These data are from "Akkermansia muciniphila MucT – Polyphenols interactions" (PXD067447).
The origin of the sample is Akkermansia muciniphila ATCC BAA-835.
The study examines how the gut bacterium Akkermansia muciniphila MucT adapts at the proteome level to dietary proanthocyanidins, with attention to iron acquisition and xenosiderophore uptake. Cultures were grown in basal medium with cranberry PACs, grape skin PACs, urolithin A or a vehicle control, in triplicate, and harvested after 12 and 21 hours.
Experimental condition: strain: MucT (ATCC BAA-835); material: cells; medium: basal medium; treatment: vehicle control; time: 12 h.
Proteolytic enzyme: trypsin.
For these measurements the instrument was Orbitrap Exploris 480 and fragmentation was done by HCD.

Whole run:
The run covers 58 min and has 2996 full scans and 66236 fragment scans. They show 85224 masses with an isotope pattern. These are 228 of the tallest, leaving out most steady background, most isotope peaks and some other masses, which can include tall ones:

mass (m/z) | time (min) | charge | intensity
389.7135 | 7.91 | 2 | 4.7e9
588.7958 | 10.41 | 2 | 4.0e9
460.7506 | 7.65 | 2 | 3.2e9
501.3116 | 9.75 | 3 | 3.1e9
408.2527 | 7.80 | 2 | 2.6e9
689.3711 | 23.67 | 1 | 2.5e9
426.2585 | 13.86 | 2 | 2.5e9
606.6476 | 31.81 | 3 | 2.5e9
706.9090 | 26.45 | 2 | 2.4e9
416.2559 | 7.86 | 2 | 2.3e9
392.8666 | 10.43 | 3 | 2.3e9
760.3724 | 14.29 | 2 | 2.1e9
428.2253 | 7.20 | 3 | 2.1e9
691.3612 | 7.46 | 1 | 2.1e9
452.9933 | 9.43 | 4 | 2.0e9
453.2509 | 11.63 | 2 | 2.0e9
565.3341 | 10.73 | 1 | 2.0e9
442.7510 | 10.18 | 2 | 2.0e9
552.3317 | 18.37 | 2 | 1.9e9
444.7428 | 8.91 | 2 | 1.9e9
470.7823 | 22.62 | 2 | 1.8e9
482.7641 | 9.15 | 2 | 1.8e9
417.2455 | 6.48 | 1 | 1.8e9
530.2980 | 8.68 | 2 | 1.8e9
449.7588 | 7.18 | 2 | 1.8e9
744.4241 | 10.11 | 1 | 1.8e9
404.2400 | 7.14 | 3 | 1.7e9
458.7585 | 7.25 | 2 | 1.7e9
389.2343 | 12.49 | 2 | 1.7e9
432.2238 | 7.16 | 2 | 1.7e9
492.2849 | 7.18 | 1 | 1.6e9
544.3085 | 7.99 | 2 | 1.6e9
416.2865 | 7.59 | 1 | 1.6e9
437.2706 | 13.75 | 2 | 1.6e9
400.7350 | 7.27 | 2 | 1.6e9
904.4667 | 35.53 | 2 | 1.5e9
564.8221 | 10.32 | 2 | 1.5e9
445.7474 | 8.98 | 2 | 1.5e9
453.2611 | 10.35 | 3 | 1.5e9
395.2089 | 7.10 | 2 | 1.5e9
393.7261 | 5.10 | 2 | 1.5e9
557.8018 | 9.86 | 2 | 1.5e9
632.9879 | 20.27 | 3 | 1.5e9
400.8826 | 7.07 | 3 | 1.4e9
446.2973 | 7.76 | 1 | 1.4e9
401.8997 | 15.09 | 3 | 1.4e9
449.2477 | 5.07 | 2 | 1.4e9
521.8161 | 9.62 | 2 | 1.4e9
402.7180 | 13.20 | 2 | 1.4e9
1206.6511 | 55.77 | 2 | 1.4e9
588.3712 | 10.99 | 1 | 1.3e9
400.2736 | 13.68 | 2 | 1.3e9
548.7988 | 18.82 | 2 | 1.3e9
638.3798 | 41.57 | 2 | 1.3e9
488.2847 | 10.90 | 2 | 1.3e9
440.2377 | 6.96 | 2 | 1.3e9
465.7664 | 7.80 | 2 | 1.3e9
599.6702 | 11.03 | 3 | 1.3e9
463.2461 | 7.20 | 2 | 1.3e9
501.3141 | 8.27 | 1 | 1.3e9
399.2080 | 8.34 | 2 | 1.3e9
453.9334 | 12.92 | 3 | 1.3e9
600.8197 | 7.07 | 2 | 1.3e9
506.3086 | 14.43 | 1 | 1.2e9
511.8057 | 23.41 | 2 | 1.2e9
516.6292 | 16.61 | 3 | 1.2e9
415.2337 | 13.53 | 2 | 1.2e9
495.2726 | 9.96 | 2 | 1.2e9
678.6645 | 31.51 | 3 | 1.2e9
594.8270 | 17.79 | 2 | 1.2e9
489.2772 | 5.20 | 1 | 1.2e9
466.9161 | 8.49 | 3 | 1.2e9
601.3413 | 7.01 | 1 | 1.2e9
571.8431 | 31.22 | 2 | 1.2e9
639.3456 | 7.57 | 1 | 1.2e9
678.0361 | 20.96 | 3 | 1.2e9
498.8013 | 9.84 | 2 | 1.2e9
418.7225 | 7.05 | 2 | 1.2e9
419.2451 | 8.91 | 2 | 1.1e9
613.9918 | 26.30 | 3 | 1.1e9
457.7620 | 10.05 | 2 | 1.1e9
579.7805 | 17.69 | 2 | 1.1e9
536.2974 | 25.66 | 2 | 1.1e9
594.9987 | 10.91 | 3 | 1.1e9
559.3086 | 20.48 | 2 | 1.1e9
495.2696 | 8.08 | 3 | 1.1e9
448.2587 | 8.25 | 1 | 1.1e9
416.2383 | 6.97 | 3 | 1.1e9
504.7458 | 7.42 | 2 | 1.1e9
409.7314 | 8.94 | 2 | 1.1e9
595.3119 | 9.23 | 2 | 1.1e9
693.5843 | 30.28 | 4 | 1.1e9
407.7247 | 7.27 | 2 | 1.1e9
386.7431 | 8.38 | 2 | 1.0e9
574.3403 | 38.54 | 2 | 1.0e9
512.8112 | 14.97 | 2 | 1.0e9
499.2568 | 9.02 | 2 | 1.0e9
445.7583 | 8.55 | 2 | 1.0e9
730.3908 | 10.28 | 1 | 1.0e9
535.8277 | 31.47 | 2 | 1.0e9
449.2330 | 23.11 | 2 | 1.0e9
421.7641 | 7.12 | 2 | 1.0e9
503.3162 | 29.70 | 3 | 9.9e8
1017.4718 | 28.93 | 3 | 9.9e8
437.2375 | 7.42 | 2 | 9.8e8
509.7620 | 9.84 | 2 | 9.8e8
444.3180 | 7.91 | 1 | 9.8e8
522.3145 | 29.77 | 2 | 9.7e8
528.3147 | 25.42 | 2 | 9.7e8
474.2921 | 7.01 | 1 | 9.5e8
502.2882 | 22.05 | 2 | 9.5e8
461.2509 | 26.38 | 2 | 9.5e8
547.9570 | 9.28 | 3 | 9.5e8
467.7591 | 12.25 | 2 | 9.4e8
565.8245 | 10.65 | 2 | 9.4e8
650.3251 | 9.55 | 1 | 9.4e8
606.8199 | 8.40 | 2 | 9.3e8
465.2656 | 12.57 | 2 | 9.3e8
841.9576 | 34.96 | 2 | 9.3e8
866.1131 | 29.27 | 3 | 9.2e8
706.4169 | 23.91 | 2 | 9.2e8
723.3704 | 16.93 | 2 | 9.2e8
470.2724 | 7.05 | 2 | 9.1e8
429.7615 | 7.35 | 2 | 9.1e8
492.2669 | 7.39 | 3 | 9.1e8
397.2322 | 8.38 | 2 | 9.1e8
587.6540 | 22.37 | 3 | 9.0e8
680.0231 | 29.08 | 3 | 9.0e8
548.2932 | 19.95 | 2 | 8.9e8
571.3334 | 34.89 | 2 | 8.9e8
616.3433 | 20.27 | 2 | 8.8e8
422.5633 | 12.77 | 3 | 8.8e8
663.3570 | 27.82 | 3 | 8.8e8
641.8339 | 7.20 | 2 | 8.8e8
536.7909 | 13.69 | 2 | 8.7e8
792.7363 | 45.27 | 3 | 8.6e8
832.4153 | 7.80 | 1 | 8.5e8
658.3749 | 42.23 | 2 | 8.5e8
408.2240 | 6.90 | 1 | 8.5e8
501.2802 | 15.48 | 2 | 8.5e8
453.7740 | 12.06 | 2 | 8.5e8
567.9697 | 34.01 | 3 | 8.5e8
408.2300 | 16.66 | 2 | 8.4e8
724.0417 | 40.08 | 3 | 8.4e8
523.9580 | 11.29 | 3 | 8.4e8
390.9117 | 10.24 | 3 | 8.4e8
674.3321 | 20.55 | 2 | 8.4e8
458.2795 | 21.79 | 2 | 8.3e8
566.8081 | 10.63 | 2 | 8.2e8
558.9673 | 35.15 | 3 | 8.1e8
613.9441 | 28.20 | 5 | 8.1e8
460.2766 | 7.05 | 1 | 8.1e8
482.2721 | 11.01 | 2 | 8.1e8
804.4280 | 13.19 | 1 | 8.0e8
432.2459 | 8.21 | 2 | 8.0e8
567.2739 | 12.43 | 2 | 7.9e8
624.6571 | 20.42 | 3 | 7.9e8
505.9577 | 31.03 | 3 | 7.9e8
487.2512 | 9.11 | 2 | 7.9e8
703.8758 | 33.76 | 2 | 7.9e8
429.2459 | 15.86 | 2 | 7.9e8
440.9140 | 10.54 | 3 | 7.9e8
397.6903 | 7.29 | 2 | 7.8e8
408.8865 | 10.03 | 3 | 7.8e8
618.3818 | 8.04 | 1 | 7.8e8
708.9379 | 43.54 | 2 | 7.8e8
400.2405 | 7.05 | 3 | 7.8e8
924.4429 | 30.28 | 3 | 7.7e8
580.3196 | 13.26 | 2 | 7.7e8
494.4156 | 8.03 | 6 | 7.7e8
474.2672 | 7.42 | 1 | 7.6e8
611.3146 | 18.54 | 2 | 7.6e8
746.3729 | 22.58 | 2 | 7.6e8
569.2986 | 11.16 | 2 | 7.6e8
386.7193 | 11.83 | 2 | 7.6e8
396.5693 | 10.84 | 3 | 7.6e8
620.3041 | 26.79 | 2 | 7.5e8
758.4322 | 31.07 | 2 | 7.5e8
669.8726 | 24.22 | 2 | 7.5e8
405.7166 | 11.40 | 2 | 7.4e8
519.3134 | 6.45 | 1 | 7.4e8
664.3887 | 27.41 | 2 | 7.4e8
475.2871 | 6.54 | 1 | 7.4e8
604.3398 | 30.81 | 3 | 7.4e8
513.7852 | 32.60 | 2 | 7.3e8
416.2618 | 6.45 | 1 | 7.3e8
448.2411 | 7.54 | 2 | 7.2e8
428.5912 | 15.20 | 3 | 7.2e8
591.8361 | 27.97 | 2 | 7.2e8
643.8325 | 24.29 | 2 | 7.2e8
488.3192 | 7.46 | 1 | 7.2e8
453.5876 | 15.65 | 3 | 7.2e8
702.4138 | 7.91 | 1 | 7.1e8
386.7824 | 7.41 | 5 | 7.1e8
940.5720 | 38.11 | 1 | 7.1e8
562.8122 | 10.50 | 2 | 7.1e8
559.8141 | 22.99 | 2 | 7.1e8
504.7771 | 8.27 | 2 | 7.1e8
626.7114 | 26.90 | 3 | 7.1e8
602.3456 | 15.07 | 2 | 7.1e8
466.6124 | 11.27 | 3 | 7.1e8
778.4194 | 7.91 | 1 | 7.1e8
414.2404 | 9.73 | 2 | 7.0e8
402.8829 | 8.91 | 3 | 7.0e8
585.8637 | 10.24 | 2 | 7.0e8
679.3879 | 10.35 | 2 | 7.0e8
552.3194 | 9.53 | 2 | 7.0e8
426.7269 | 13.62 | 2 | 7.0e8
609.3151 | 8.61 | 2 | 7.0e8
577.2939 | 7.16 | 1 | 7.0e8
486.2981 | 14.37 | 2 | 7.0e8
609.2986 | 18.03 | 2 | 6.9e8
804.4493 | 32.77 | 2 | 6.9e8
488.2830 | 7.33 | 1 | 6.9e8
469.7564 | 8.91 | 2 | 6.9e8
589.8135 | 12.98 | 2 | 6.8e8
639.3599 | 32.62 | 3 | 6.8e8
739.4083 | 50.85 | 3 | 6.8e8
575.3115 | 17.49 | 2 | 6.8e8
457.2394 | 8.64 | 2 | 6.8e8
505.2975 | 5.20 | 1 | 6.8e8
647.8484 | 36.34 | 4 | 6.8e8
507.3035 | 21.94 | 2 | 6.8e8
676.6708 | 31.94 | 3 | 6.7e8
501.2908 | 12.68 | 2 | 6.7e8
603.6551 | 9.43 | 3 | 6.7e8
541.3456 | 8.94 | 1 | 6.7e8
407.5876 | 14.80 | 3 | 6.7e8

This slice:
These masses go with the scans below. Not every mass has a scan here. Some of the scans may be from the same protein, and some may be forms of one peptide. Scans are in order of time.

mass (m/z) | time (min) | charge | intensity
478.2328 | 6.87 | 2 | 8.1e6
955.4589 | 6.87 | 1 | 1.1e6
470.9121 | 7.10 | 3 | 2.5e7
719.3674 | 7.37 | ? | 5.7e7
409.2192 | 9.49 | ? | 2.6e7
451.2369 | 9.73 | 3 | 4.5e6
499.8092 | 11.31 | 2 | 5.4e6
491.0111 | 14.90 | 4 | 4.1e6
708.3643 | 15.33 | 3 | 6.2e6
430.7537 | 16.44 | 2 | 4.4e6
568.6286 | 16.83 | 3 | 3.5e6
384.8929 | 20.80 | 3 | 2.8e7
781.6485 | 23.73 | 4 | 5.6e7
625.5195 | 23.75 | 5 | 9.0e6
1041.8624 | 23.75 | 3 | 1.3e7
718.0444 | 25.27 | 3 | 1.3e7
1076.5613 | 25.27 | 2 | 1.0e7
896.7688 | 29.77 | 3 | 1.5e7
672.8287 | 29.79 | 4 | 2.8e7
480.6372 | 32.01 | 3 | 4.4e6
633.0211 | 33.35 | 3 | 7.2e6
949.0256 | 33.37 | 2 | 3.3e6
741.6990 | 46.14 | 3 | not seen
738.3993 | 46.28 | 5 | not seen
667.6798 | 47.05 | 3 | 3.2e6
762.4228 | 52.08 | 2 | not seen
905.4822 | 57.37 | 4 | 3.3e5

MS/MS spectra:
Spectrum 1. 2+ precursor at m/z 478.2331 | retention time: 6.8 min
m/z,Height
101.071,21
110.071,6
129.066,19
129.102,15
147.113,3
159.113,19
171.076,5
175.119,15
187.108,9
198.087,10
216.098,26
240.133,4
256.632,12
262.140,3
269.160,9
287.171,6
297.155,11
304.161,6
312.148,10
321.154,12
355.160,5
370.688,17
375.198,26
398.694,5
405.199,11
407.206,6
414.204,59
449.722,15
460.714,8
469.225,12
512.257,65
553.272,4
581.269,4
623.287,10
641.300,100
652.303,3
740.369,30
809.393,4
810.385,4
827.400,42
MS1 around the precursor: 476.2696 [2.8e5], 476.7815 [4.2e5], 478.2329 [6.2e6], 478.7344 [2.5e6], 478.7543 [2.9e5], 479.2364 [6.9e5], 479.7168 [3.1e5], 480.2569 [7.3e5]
Top candidate: GASVEHAER
Estimated probability: 99%
From: NAD(P)H dehydrogenase (Quinone) (Amuc_1809, B2UN16)
Fragment assignments: a2 (101.071) | H immonium (110.071) | b2 (129.066) | internal SV-CO (159.113) | y1 (175.119) | internal SV (187.108) | b3-H2O (198.087) | b3 (216.098) | y4²⁺ (256.632) | b4-H2O (297.155) | y2 (304.161) | y5-H2O²⁺ (312.148) | y5²⁺ (321.154) | y6²⁺ (370.688) | y3 (375.198) | y7-H2O²⁺ (405.199) | y7²⁺ (414.204) | y8²⁺ (449.722) | parent-H2O²⁺ (469.225) | y4 (512.257) | a6 (553.272) | b6 (581.269) | y5-H2O (623.287) | y5 (641.300) | b7 (652.303) | y6 (740.369) | y7-H2O (809.393) | y7 (827.400)

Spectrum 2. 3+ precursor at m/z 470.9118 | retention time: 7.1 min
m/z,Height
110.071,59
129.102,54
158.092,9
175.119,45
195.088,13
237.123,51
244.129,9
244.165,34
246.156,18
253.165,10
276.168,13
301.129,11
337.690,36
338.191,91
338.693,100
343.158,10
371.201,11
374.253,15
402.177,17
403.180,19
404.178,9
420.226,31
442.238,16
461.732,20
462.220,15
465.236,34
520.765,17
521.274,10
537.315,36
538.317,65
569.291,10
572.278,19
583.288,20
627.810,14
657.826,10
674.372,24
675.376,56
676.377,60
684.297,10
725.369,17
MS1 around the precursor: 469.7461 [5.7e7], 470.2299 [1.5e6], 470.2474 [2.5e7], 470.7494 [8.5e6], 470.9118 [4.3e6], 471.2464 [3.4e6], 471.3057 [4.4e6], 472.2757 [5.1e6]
Top candidate: RVDNSPPGRGEAR
Estimated probability: 90%
From: Uncharacterized protein (Amuc_1579, B2ULL2)
Fragment assignments: y1-NH3 (158.092) | y1 (175.119) | y2 (246.156) | b3 (371.201) | y8²⁺ (420.226) | parent-NH3³⁺ (465.236) | y10²⁺ (520.765) | b5 (572.278) | b11²⁺ (583.288) | y12²⁺ (627.810) | y7-NH3 (725.369)
Probable co-eluting peptide: TYHYAKR [z=2] - y3 (374.253) | b3 (402.177) | y4 (537.315) | y5 (674.372)

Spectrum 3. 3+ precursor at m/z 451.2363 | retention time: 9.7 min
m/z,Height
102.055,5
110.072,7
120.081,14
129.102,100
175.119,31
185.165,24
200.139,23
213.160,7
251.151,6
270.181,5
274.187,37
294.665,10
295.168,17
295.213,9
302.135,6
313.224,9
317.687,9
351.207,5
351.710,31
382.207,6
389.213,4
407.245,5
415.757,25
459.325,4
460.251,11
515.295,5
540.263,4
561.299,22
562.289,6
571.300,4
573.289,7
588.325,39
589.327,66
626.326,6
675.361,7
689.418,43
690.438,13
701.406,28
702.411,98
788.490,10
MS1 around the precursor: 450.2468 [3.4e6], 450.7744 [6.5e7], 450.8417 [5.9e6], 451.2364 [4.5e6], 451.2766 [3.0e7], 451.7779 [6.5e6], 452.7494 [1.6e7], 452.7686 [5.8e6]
Top candidate: TRKEFETADVR
Estimated probability: 99%
From: Uncharacterized protein (Amuc_1579, B2ULL2)
Fragment assignments: E immonium (102.055) | F immonium (120.081) | y1 (175.119) | y2 (274.187) | y3 (389.213) | y4 (460.251) | b4 (515.295) | y5 (561.299)

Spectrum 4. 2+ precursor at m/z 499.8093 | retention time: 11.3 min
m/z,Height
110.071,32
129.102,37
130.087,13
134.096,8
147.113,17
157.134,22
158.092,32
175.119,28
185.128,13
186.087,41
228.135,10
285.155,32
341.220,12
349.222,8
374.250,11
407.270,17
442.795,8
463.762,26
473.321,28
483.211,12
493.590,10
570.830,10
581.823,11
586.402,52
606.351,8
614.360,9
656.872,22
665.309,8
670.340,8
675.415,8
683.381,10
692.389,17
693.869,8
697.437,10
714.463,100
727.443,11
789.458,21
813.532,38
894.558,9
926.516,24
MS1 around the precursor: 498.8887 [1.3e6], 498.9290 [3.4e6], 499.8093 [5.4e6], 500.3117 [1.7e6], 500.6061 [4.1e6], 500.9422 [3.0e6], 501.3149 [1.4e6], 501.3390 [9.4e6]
Top candidate: NAVQLVARK
Estimated probability: 99%
From: TPM domain-containing protein (Amuc_1024, B2UQW5)
Fragment assignments: y1-H2O (129.102) | y1-NH3 (130.087) | y1 (147.113) | a2 (158.092) | b2 (186.087) | internal VQ (228.135) | b3 (285.155) | internal VQL (341.220) | y6-NH3²⁺ (349.222) | y3 (374.250) | y7²⁺ (407.270) | y4 (473.321) | y5 (586.402) | y6-NH3 (697.437) | y6 (714.463) | y7 (813.532)

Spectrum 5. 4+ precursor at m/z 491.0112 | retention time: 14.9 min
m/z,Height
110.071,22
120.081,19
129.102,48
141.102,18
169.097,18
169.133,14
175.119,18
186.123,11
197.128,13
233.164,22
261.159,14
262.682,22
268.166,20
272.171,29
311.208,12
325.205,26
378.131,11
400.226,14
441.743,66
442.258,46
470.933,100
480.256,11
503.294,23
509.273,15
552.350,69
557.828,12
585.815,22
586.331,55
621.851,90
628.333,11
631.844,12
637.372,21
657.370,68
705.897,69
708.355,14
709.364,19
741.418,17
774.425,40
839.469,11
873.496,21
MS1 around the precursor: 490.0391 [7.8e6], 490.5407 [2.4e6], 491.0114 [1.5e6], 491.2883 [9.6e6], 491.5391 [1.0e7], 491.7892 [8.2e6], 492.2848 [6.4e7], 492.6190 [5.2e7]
Top candidate: TRKEFETADVRGGLPER
Estimated probability: 90%
From: Uncharacterized protein (Amuc_1579, B2ULL2)
Fragment assignments: F immonium (120.081) | y1 (175.119) | y8²⁺ (442.258) | y11²⁺ (585.815) | y6 (628.333)
Probable co-eluting peptide: VGKPVAPAAGQLVHKGSFAK [z=4] - y5 (509.273) | b6 (552.350) | y6 (637.372) | y7 (774.425) | y8 (873.496)

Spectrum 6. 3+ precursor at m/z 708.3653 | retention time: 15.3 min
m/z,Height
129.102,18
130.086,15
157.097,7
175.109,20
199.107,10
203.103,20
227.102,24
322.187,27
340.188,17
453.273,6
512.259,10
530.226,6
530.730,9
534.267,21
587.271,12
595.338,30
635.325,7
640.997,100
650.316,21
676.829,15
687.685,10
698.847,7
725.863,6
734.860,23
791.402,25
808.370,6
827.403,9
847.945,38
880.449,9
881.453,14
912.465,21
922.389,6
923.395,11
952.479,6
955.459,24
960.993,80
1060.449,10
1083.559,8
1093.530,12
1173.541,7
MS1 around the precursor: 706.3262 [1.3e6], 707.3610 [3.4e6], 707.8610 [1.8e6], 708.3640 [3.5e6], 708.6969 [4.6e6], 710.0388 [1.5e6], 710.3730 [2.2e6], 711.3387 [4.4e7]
Top candidate: TTPELIEQQKGASVEHAER
Estimated probability: 99%
From: NAD(P)H dehydrogenase (Quinone) (Amuc_1809, B2UN16)
Fragment assignments: a2 (175.109) | b2 (203.103) | internal PEL (340.188) | internal PELI (453.273) | y4 (512.259) | y17³⁺ (640.997) | y13²⁺ (734.860) | y14²⁺ (791.402) | y7 (827.403) | y15²⁺ (847.945) | b8 (912.465) | y17-NH3²⁺ (952.479) | y9 (955.459) | y17²⁺ (960.993) | y10 (1083.559)

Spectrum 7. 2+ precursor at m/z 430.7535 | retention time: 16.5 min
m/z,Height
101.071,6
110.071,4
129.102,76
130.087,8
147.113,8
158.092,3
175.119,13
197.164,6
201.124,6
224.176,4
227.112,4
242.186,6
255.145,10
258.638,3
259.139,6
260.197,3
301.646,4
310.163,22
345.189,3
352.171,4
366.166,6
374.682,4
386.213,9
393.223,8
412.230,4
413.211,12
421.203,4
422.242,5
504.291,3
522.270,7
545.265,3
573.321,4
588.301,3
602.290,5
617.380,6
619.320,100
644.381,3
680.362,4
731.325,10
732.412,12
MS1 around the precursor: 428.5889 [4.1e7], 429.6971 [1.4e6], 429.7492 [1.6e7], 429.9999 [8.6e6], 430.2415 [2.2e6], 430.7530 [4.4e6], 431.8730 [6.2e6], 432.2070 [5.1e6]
Top candidate: KLPEFAR
Estimated probability: 99%
From: Sec-independent protein translocase protein TatA (tatA, B2UMD4)
Fragment assignments: y1-NH3 (158.092) | y1 (175.119) | b2-H2O (224.176) | b2 (242.186) | y5-NH3²⁺ (301.646) | y5²⁺ (310.163) | y3 (393.223) | parent-NH3²⁺ (422.242) | y4 (522.270) | y5-NH3 (602.290) | y5 (619.320) | y6 (732.412)

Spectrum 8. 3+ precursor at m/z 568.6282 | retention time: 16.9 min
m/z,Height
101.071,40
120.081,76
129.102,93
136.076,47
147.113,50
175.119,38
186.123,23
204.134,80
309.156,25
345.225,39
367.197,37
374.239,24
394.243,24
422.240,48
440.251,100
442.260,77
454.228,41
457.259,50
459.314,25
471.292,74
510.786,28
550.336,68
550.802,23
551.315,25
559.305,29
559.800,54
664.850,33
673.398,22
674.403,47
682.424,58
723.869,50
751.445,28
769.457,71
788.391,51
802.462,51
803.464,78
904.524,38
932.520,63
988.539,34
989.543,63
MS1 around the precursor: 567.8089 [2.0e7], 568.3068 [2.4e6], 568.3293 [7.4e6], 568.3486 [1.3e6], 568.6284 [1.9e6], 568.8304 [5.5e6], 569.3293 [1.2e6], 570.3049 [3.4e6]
Top candidate: KEFETADVRGGLPER
Estimated probability: 90%
From: Uncharacterized protein (Amuc_1579, B2ULL2)
Fragment assignments: F immonium (120.081) | y1 (175.119) | b5-H2O²⁺ (309.156) | y8²⁺ (442.260) | y13²⁺ (723.869) | y14²⁺ (788.391)
Probable co-eluting peptide: LRGEIISYGK [z=2] - y1 (147.113) | y2 (204.134) | y3 (367.197) | y4 (454.228) | b6 (682.424) | b7 (769.457) | b8 (932.520) | b9 (989.543)

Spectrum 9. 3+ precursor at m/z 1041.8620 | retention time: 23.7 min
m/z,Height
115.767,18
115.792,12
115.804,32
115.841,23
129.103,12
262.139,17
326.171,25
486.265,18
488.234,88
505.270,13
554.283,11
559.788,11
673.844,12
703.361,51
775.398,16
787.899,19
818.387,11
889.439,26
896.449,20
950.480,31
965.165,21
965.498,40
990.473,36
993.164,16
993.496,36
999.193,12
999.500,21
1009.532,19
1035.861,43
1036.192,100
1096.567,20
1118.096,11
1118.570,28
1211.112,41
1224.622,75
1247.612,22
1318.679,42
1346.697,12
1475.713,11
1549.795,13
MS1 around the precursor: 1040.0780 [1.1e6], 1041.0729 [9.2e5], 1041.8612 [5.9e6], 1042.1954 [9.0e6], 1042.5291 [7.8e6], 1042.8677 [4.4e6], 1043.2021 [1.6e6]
Top candidate: TEVRPSPELSQPIDVEVEKTADSKPEDK
Estimated probability: 99%
From: Sec-independent protein translocase protein TatA (tatA, B2UMD4)
Fragment assignments: y1-H2O (129.103) | y2 (262.139) | internal PID (326.171) | b4 (486.265) | y4 (488.234) | b9²⁺ (505.270) | internal PIDVE (554.283) | y10²⁺ (559.788) | y12²⁺ (673.844) | y6 (703.361) | b14²⁺ (775.398) | y14²⁺ (787.899) | y7 (818.387) | b8 (896.449) | y17²⁺ (950.480) | y26³⁺ (965.165) | y26³⁺ isotope (965.498) | y9 (990.473) | b9 (1009.532) | parent-H2O³⁺ (1035.861) | parent-NH3³⁺ (1036.192) | b10 (1096.567) | y10 (1118.570) | b22²⁺ (1211.112) | b11 (1224.622) | y11 (1247.612) | b24²⁺ (1318.679) | y13 (1475.713) | b14 (1549.795)

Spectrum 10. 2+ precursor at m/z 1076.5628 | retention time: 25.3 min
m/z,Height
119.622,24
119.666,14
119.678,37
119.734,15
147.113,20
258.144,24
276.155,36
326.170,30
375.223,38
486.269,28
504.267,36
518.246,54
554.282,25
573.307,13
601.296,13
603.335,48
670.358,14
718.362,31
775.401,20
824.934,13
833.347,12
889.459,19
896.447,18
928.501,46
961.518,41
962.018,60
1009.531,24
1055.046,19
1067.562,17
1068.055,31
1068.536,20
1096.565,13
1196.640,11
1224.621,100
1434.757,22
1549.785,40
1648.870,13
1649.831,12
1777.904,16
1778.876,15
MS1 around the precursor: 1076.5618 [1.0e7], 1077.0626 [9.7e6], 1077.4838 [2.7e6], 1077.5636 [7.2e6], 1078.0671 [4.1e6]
Compared with scan 9, this peptide measures about 971.45 Da lighter. Recurring here: that scan's b4, b8, b9, b10, b11, b14 and b14²⁺. Shifted by that mass: scan 9's y10 to 147.113 (y1 here), y11 to 276.155 (y2 here), y13 to 504.267 (y4 here).
Top candidate: TEVRPSPELSQPIDVEVEK
Estimated probability: 99%
From: Sec-independent protein translocase protein TatA (tatA, B2UMD4)
Fragment assignments: y1 (147.113) | y2-H2O (258.144) | y2 (276.155) | internal PID (326.170) | y3 (375.223) | b4 (486.269) | y4 (504.267) | internal PIDVE (554.282) | y5 (603.335) | b6 (670.358) | y6 (718.362) | b14²⁺ (775.401) | b15²⁺ (824.934) | b16²⁺ (889.459) | b8 (896.447) | y8 (928.501) | y17²⁺ (961.518) | y17²⁺ isotope (962.018) | b9 (1009.531) | parent-H2O²⁺ (1067.562) | parent-NH3²⁺ (1068.055) | b10 (1096.565) | b11 (1224.621) | b13 (1434.757) | b14 (1549.785) | b15 (1648.870) | y15-NH3 (1649.831) | b16 (1777.904)

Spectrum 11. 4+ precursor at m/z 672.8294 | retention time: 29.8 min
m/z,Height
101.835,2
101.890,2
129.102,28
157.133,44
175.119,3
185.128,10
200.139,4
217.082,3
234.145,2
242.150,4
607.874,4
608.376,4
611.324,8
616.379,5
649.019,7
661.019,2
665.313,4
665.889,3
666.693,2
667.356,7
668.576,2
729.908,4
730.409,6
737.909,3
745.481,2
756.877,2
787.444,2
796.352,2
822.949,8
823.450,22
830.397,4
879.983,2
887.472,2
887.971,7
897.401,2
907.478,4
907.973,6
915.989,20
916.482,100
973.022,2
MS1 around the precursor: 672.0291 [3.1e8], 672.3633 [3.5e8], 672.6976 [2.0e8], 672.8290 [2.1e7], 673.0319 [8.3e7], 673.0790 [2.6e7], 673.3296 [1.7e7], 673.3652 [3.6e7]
Top candidate: AKSEFEEELLKTEKETMSDASASK
Estimated probability: 90%
From: Sec-independent protein translocase protein TatA (tatA, B2UMD4)
Fragment assignments: y1-H2O (129.102) | b2 (200.139) | y2 (234.145) | y7 (665.313) | parent-NH3⁴⁺ (668.576) | y14²⁺ (756.877) | y8 (796.352) | y22³⁺ (830.397) | y9 (897.401)

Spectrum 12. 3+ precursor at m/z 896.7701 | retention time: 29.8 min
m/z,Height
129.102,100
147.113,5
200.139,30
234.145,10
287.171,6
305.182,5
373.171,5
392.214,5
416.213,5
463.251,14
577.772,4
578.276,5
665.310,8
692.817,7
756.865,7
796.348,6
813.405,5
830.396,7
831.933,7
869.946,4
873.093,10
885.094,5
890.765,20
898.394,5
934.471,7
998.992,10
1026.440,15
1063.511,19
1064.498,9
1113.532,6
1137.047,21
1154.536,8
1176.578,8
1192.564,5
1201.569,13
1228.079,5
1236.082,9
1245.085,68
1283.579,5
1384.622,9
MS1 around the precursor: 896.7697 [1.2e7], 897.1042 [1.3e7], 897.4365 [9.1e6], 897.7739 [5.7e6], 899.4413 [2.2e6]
The same neutral mass as scan 11, in a different charge state and at about the same time. Shared peaks include scan 11's b2, y2, y7, y8, y14²⁺ and y22³⁺.
Top candidate: AKSEFEEELLKTEKETMSDASASK
Estimated probability: 99%
From: Sec-independent protein translocase protein TatA (tatA, B2UMD4)
Fragment assignments: y1-H2O (129.102) | y1 (147.113) | b2 (200.139) | y2 (234.145) | b3 (287.171) | y3 (305.182) | y4 (392.214) | b4 (416.213) | y5 (463.251) | y11²⁺ (577.772) | y6 (578.276) | y7 (665.310) | y13²⁺ (692.817) | y14²⁺ (756.865) | y8 (796.348) | y15²⁺ (813.405) | y22³⁺ (830.396) | b14²⁺ (831.933) | y16²⁺ (869.946) | y23³⁺ (873.093) | parent-H2O³⁺ (890.765) | y17²⁺ (934.471) | y18²⁺ (998.992) | y10 (1026.440) | b19²⁺ (1113.532) | y20²⁺ (1137.047) | y11 (1154.536) | b10 (1176.578) | b21²⁺ (1192.564) | y21²⁺ (1201.569) | b22²⁺ (1228.079) | y22-H2O²⁺ (1236.082) | y22²⁺ (1245.085) | y12 (1283.579) | y13 (1384.622)

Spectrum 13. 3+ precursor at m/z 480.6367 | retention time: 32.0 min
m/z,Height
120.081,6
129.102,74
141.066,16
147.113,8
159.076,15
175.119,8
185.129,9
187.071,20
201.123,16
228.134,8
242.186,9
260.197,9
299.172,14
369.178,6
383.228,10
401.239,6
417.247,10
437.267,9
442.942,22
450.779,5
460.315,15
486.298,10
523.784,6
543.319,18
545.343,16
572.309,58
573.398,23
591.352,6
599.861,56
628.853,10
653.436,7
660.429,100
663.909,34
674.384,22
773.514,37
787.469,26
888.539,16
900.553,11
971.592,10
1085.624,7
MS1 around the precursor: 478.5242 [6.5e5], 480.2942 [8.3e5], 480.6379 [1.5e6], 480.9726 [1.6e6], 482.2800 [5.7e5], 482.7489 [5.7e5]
Top candidate: IKLNALLEKLER
Estimated probability: 99%
From: TPM domain-containing protein (Amuc_1024, B2UQW5)
Fragment assignments: y1 (175.119) | b2 (242.186) | internal LNA (299.172) | y3 (417.247) | y11³⁺ (442.942) | y7²⁺ (450.779) | y8²⁺ (486.298) | y9²⁺ (543.319) | y4 (545.343) | y10-NH3²⁺ (591.352) | y10²⁺ (599.861) | b6 (653.436) | y11²⁺ (663.909) | y5 (674.384) | y6 (787.469) | y7 (900.553) | y8 (971.592) | y9 (1085.624)
Probable co-eluting peptide: ADISLSLLK [z=2] - y1 (147.113) | b2 (187.071) | y2 (260.197) | y4 (460.315) | y5 (573.398) | y6 (660.429) | y7 (773.514) | y8 (888.539)

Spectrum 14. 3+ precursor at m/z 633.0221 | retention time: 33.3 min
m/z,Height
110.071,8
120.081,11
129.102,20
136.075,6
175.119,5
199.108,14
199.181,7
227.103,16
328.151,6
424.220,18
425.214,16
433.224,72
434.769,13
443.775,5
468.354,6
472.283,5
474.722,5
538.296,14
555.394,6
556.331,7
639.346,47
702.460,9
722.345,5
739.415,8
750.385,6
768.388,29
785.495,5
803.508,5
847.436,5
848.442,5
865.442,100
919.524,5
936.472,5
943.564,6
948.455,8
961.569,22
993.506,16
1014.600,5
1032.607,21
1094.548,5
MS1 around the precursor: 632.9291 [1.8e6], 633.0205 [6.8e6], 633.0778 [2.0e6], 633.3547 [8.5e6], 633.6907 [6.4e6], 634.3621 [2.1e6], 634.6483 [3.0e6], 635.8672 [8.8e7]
Top candidate: KLILSFTTGAPETLYSR
Estimated probability: 99%
From: NAD(P)H dehydrogenase (Quinone) (Amuc_1809, B2UN16)
Fragment assignments: F immonium (120.081) | Y immonium (136.075) | y1 (175.119) | internal PE-CO (199.108) | internal PE (227.103) | internal PET (328.151) | y7-H2O²⁺ (424.220) | y3 (425.214) | y7²⁺ (433.224) | b8-H2O²⁺ (443.775) | b4 (468.354) | b9-H2O²⁺ (472.283) | y4 (538.296) | b11-H2O²⁺ (556.331) | y5 (639.346) | b6 (702.460) | y6-H2O (750.385) | y6 (768.388) | b7-H2O (785.495) | b7 (803.508) | y7-H2O (847.436) | y7-H2O isotope (848.442) | y7 (865.442) | y8 (936.472) | b9-H2O (943.564) | b9 (961.569) | y9 (993.506) | b10-H2O (1014.600) | b10 (1032.607) | y10 (1094.548)

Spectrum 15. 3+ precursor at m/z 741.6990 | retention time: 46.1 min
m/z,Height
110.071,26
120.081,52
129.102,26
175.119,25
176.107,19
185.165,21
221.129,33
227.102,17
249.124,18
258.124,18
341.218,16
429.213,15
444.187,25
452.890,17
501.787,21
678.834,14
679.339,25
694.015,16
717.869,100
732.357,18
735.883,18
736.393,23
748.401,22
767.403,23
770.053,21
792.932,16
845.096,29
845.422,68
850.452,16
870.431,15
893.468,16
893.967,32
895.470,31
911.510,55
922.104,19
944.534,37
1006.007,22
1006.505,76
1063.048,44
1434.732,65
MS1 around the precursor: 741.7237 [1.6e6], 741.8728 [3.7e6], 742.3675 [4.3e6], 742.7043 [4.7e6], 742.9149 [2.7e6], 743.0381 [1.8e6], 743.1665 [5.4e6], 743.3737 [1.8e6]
Top candidate: TAGDKRNVGFDPSSGLVTDMR
Estimated probability: 30%
Could also be: EGSPTM[Oxidation]KPGQSYQNRNTRR 15%; something unlisted 55%
Different peptides fit this precursor.
From: D-glycero-alpha-D-manno-heptose 1-phosphate guanylyltransferase (hddC, A0A6N2SF33), if the peptide is right
Fragment assignments, taking the likeliest candidate: F immonium (120.081) | y1 (175.119) | y14-NH3²⁺ (732.357)

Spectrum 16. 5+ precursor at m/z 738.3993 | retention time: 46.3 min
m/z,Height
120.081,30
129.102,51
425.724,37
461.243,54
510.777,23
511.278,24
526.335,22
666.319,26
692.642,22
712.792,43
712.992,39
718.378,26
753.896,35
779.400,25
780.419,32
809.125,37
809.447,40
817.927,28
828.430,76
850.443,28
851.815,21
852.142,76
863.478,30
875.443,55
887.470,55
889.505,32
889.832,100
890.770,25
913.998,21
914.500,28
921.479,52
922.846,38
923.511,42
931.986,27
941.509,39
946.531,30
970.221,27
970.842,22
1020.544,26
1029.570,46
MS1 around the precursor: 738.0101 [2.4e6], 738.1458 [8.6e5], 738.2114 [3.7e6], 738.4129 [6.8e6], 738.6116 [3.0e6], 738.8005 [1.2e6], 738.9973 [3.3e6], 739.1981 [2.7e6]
Top candidate: not identified

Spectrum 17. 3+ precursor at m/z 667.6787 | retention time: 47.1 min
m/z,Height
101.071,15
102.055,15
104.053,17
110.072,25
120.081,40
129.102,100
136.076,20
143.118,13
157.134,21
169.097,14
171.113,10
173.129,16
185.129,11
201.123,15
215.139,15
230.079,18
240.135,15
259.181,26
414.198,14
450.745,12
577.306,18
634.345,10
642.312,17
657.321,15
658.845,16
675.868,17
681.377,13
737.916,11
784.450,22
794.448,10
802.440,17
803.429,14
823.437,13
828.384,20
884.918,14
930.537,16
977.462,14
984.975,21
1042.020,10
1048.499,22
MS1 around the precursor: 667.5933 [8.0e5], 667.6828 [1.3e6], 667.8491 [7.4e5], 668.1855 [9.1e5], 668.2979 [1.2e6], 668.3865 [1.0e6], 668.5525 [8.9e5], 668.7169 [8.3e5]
Top candidate: unidentified

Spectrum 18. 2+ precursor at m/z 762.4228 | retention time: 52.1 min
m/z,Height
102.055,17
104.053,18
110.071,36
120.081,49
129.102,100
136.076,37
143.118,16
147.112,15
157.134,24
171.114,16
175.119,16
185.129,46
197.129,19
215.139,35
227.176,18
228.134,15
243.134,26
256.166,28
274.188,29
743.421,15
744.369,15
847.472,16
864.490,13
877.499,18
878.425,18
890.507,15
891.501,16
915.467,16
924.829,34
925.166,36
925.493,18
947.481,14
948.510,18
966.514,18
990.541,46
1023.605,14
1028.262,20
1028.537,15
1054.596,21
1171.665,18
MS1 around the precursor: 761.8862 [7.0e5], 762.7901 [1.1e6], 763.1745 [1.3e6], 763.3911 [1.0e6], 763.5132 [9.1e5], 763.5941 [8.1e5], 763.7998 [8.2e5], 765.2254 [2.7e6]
Top candidate: none found

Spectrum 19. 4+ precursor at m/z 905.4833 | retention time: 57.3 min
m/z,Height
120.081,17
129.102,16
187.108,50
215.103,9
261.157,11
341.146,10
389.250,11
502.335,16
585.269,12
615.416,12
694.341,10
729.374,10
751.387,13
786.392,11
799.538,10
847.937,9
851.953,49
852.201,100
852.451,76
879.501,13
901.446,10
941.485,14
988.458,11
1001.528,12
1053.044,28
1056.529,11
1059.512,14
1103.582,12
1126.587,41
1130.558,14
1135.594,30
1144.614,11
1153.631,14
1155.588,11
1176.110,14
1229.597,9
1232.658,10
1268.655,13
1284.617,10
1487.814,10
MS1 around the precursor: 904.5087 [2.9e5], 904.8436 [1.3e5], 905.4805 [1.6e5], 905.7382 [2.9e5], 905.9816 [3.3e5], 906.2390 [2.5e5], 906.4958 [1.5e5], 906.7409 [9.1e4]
Top candidate: no confident match

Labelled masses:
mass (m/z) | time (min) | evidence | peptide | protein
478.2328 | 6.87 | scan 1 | GASVEHAER | NAD(P)H dehydrogenase (Quinone) (B2UN16)
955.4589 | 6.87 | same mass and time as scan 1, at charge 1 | GASVEHAER | NAD(P)H dehydrogenase (Quinone) (B2UN16)
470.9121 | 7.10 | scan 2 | RVDNSPPGRGEAR | Uncharacterized protein (B2ULL2)
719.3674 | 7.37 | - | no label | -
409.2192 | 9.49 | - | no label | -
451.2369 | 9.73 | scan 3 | TRKEFETADVR | Uncharacterized protein (B2ULL2)
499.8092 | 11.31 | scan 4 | NAVQLVARK | TPM domain-containing protein (B2UQW5)
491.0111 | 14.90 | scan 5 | TRKEFETADVRGGLPER | Uncharacterized protein (B2ULL2)
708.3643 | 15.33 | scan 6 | TTPELIEQQKGASVEHAER | NAD(P)H dehydrogenase (Quinone) (B2UN16)
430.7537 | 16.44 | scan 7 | KLPEFAR | tatA
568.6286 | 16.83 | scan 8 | KEFETADVRGGLPER | Uncharacterized protein (B2ULL2)
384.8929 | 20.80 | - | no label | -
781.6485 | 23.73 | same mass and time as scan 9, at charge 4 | TEVRPSPELSQPIDVEVEKTADSKPEDK | tatA
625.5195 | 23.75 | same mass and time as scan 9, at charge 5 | TEVRPSPELSQPIDVEVEKTADSKPEDK | tatA
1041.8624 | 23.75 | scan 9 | TEVRPSPELSQPIDVEVEKTADSKPEDK | tatA
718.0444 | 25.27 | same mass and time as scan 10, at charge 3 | TEVRPSPELSQPIDVEVEK | tatA
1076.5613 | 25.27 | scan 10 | TEVRPSPELSQPIDVEVEK | tatA
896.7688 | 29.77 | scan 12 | AKSEFEEELLKTEKETMSDASASK | tatA
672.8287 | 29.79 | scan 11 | AKSEFEEELLKTEKETMSDASASK | tatA
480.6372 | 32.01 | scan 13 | IKLNALLEKLER | TPM domain-containing protein (B2UQW5)
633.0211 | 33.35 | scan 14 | KLILSFTTGAPETLYSR | NAD(P)H dehydrogenase (Quinone) (B2UN16)
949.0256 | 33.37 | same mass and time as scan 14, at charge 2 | KLILSFTTGAPETLYSR | NAD(P)H dehydrogenase (Quinone) (B2UN16)
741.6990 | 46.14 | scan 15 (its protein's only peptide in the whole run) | TAGDKRNVGFDPSSGLVTDMR (only a guess) | hddC, if the peptide is right (rests on one peptide)
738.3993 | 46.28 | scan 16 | no label | -
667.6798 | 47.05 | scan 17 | no label | -
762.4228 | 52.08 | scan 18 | no label | -
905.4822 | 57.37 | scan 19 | no label | -

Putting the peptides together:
- Scans 1, 6 and 14: 3 peptides of NAD(P)H dehydrogenase (Quinone) (Amuc_1809, B2UN16). These scans cover residues 102-118 and 159-177 of its 185 residues.
- Scans 2, 3, 5 and 8: 4 peptides of Uncharacterized protein (Amuc_1579, B2ULL2). These scans cover residues 131-147 and 258-270 of its 286 residues.
- Scans 4 and 13: 2 peptides of TPM domain-containing protein (Amuc_1024, B2UQW5). These scans cover residues 56-67 and 172-180 of its 206 residues.
- Scans 7, 9, 10, 11 and 12: 4 peptides of Sec-independent protein translocase protein TatA (tatA, B2UMD4). These scans cover residues 30-36 and 48-99 of its 99 residues.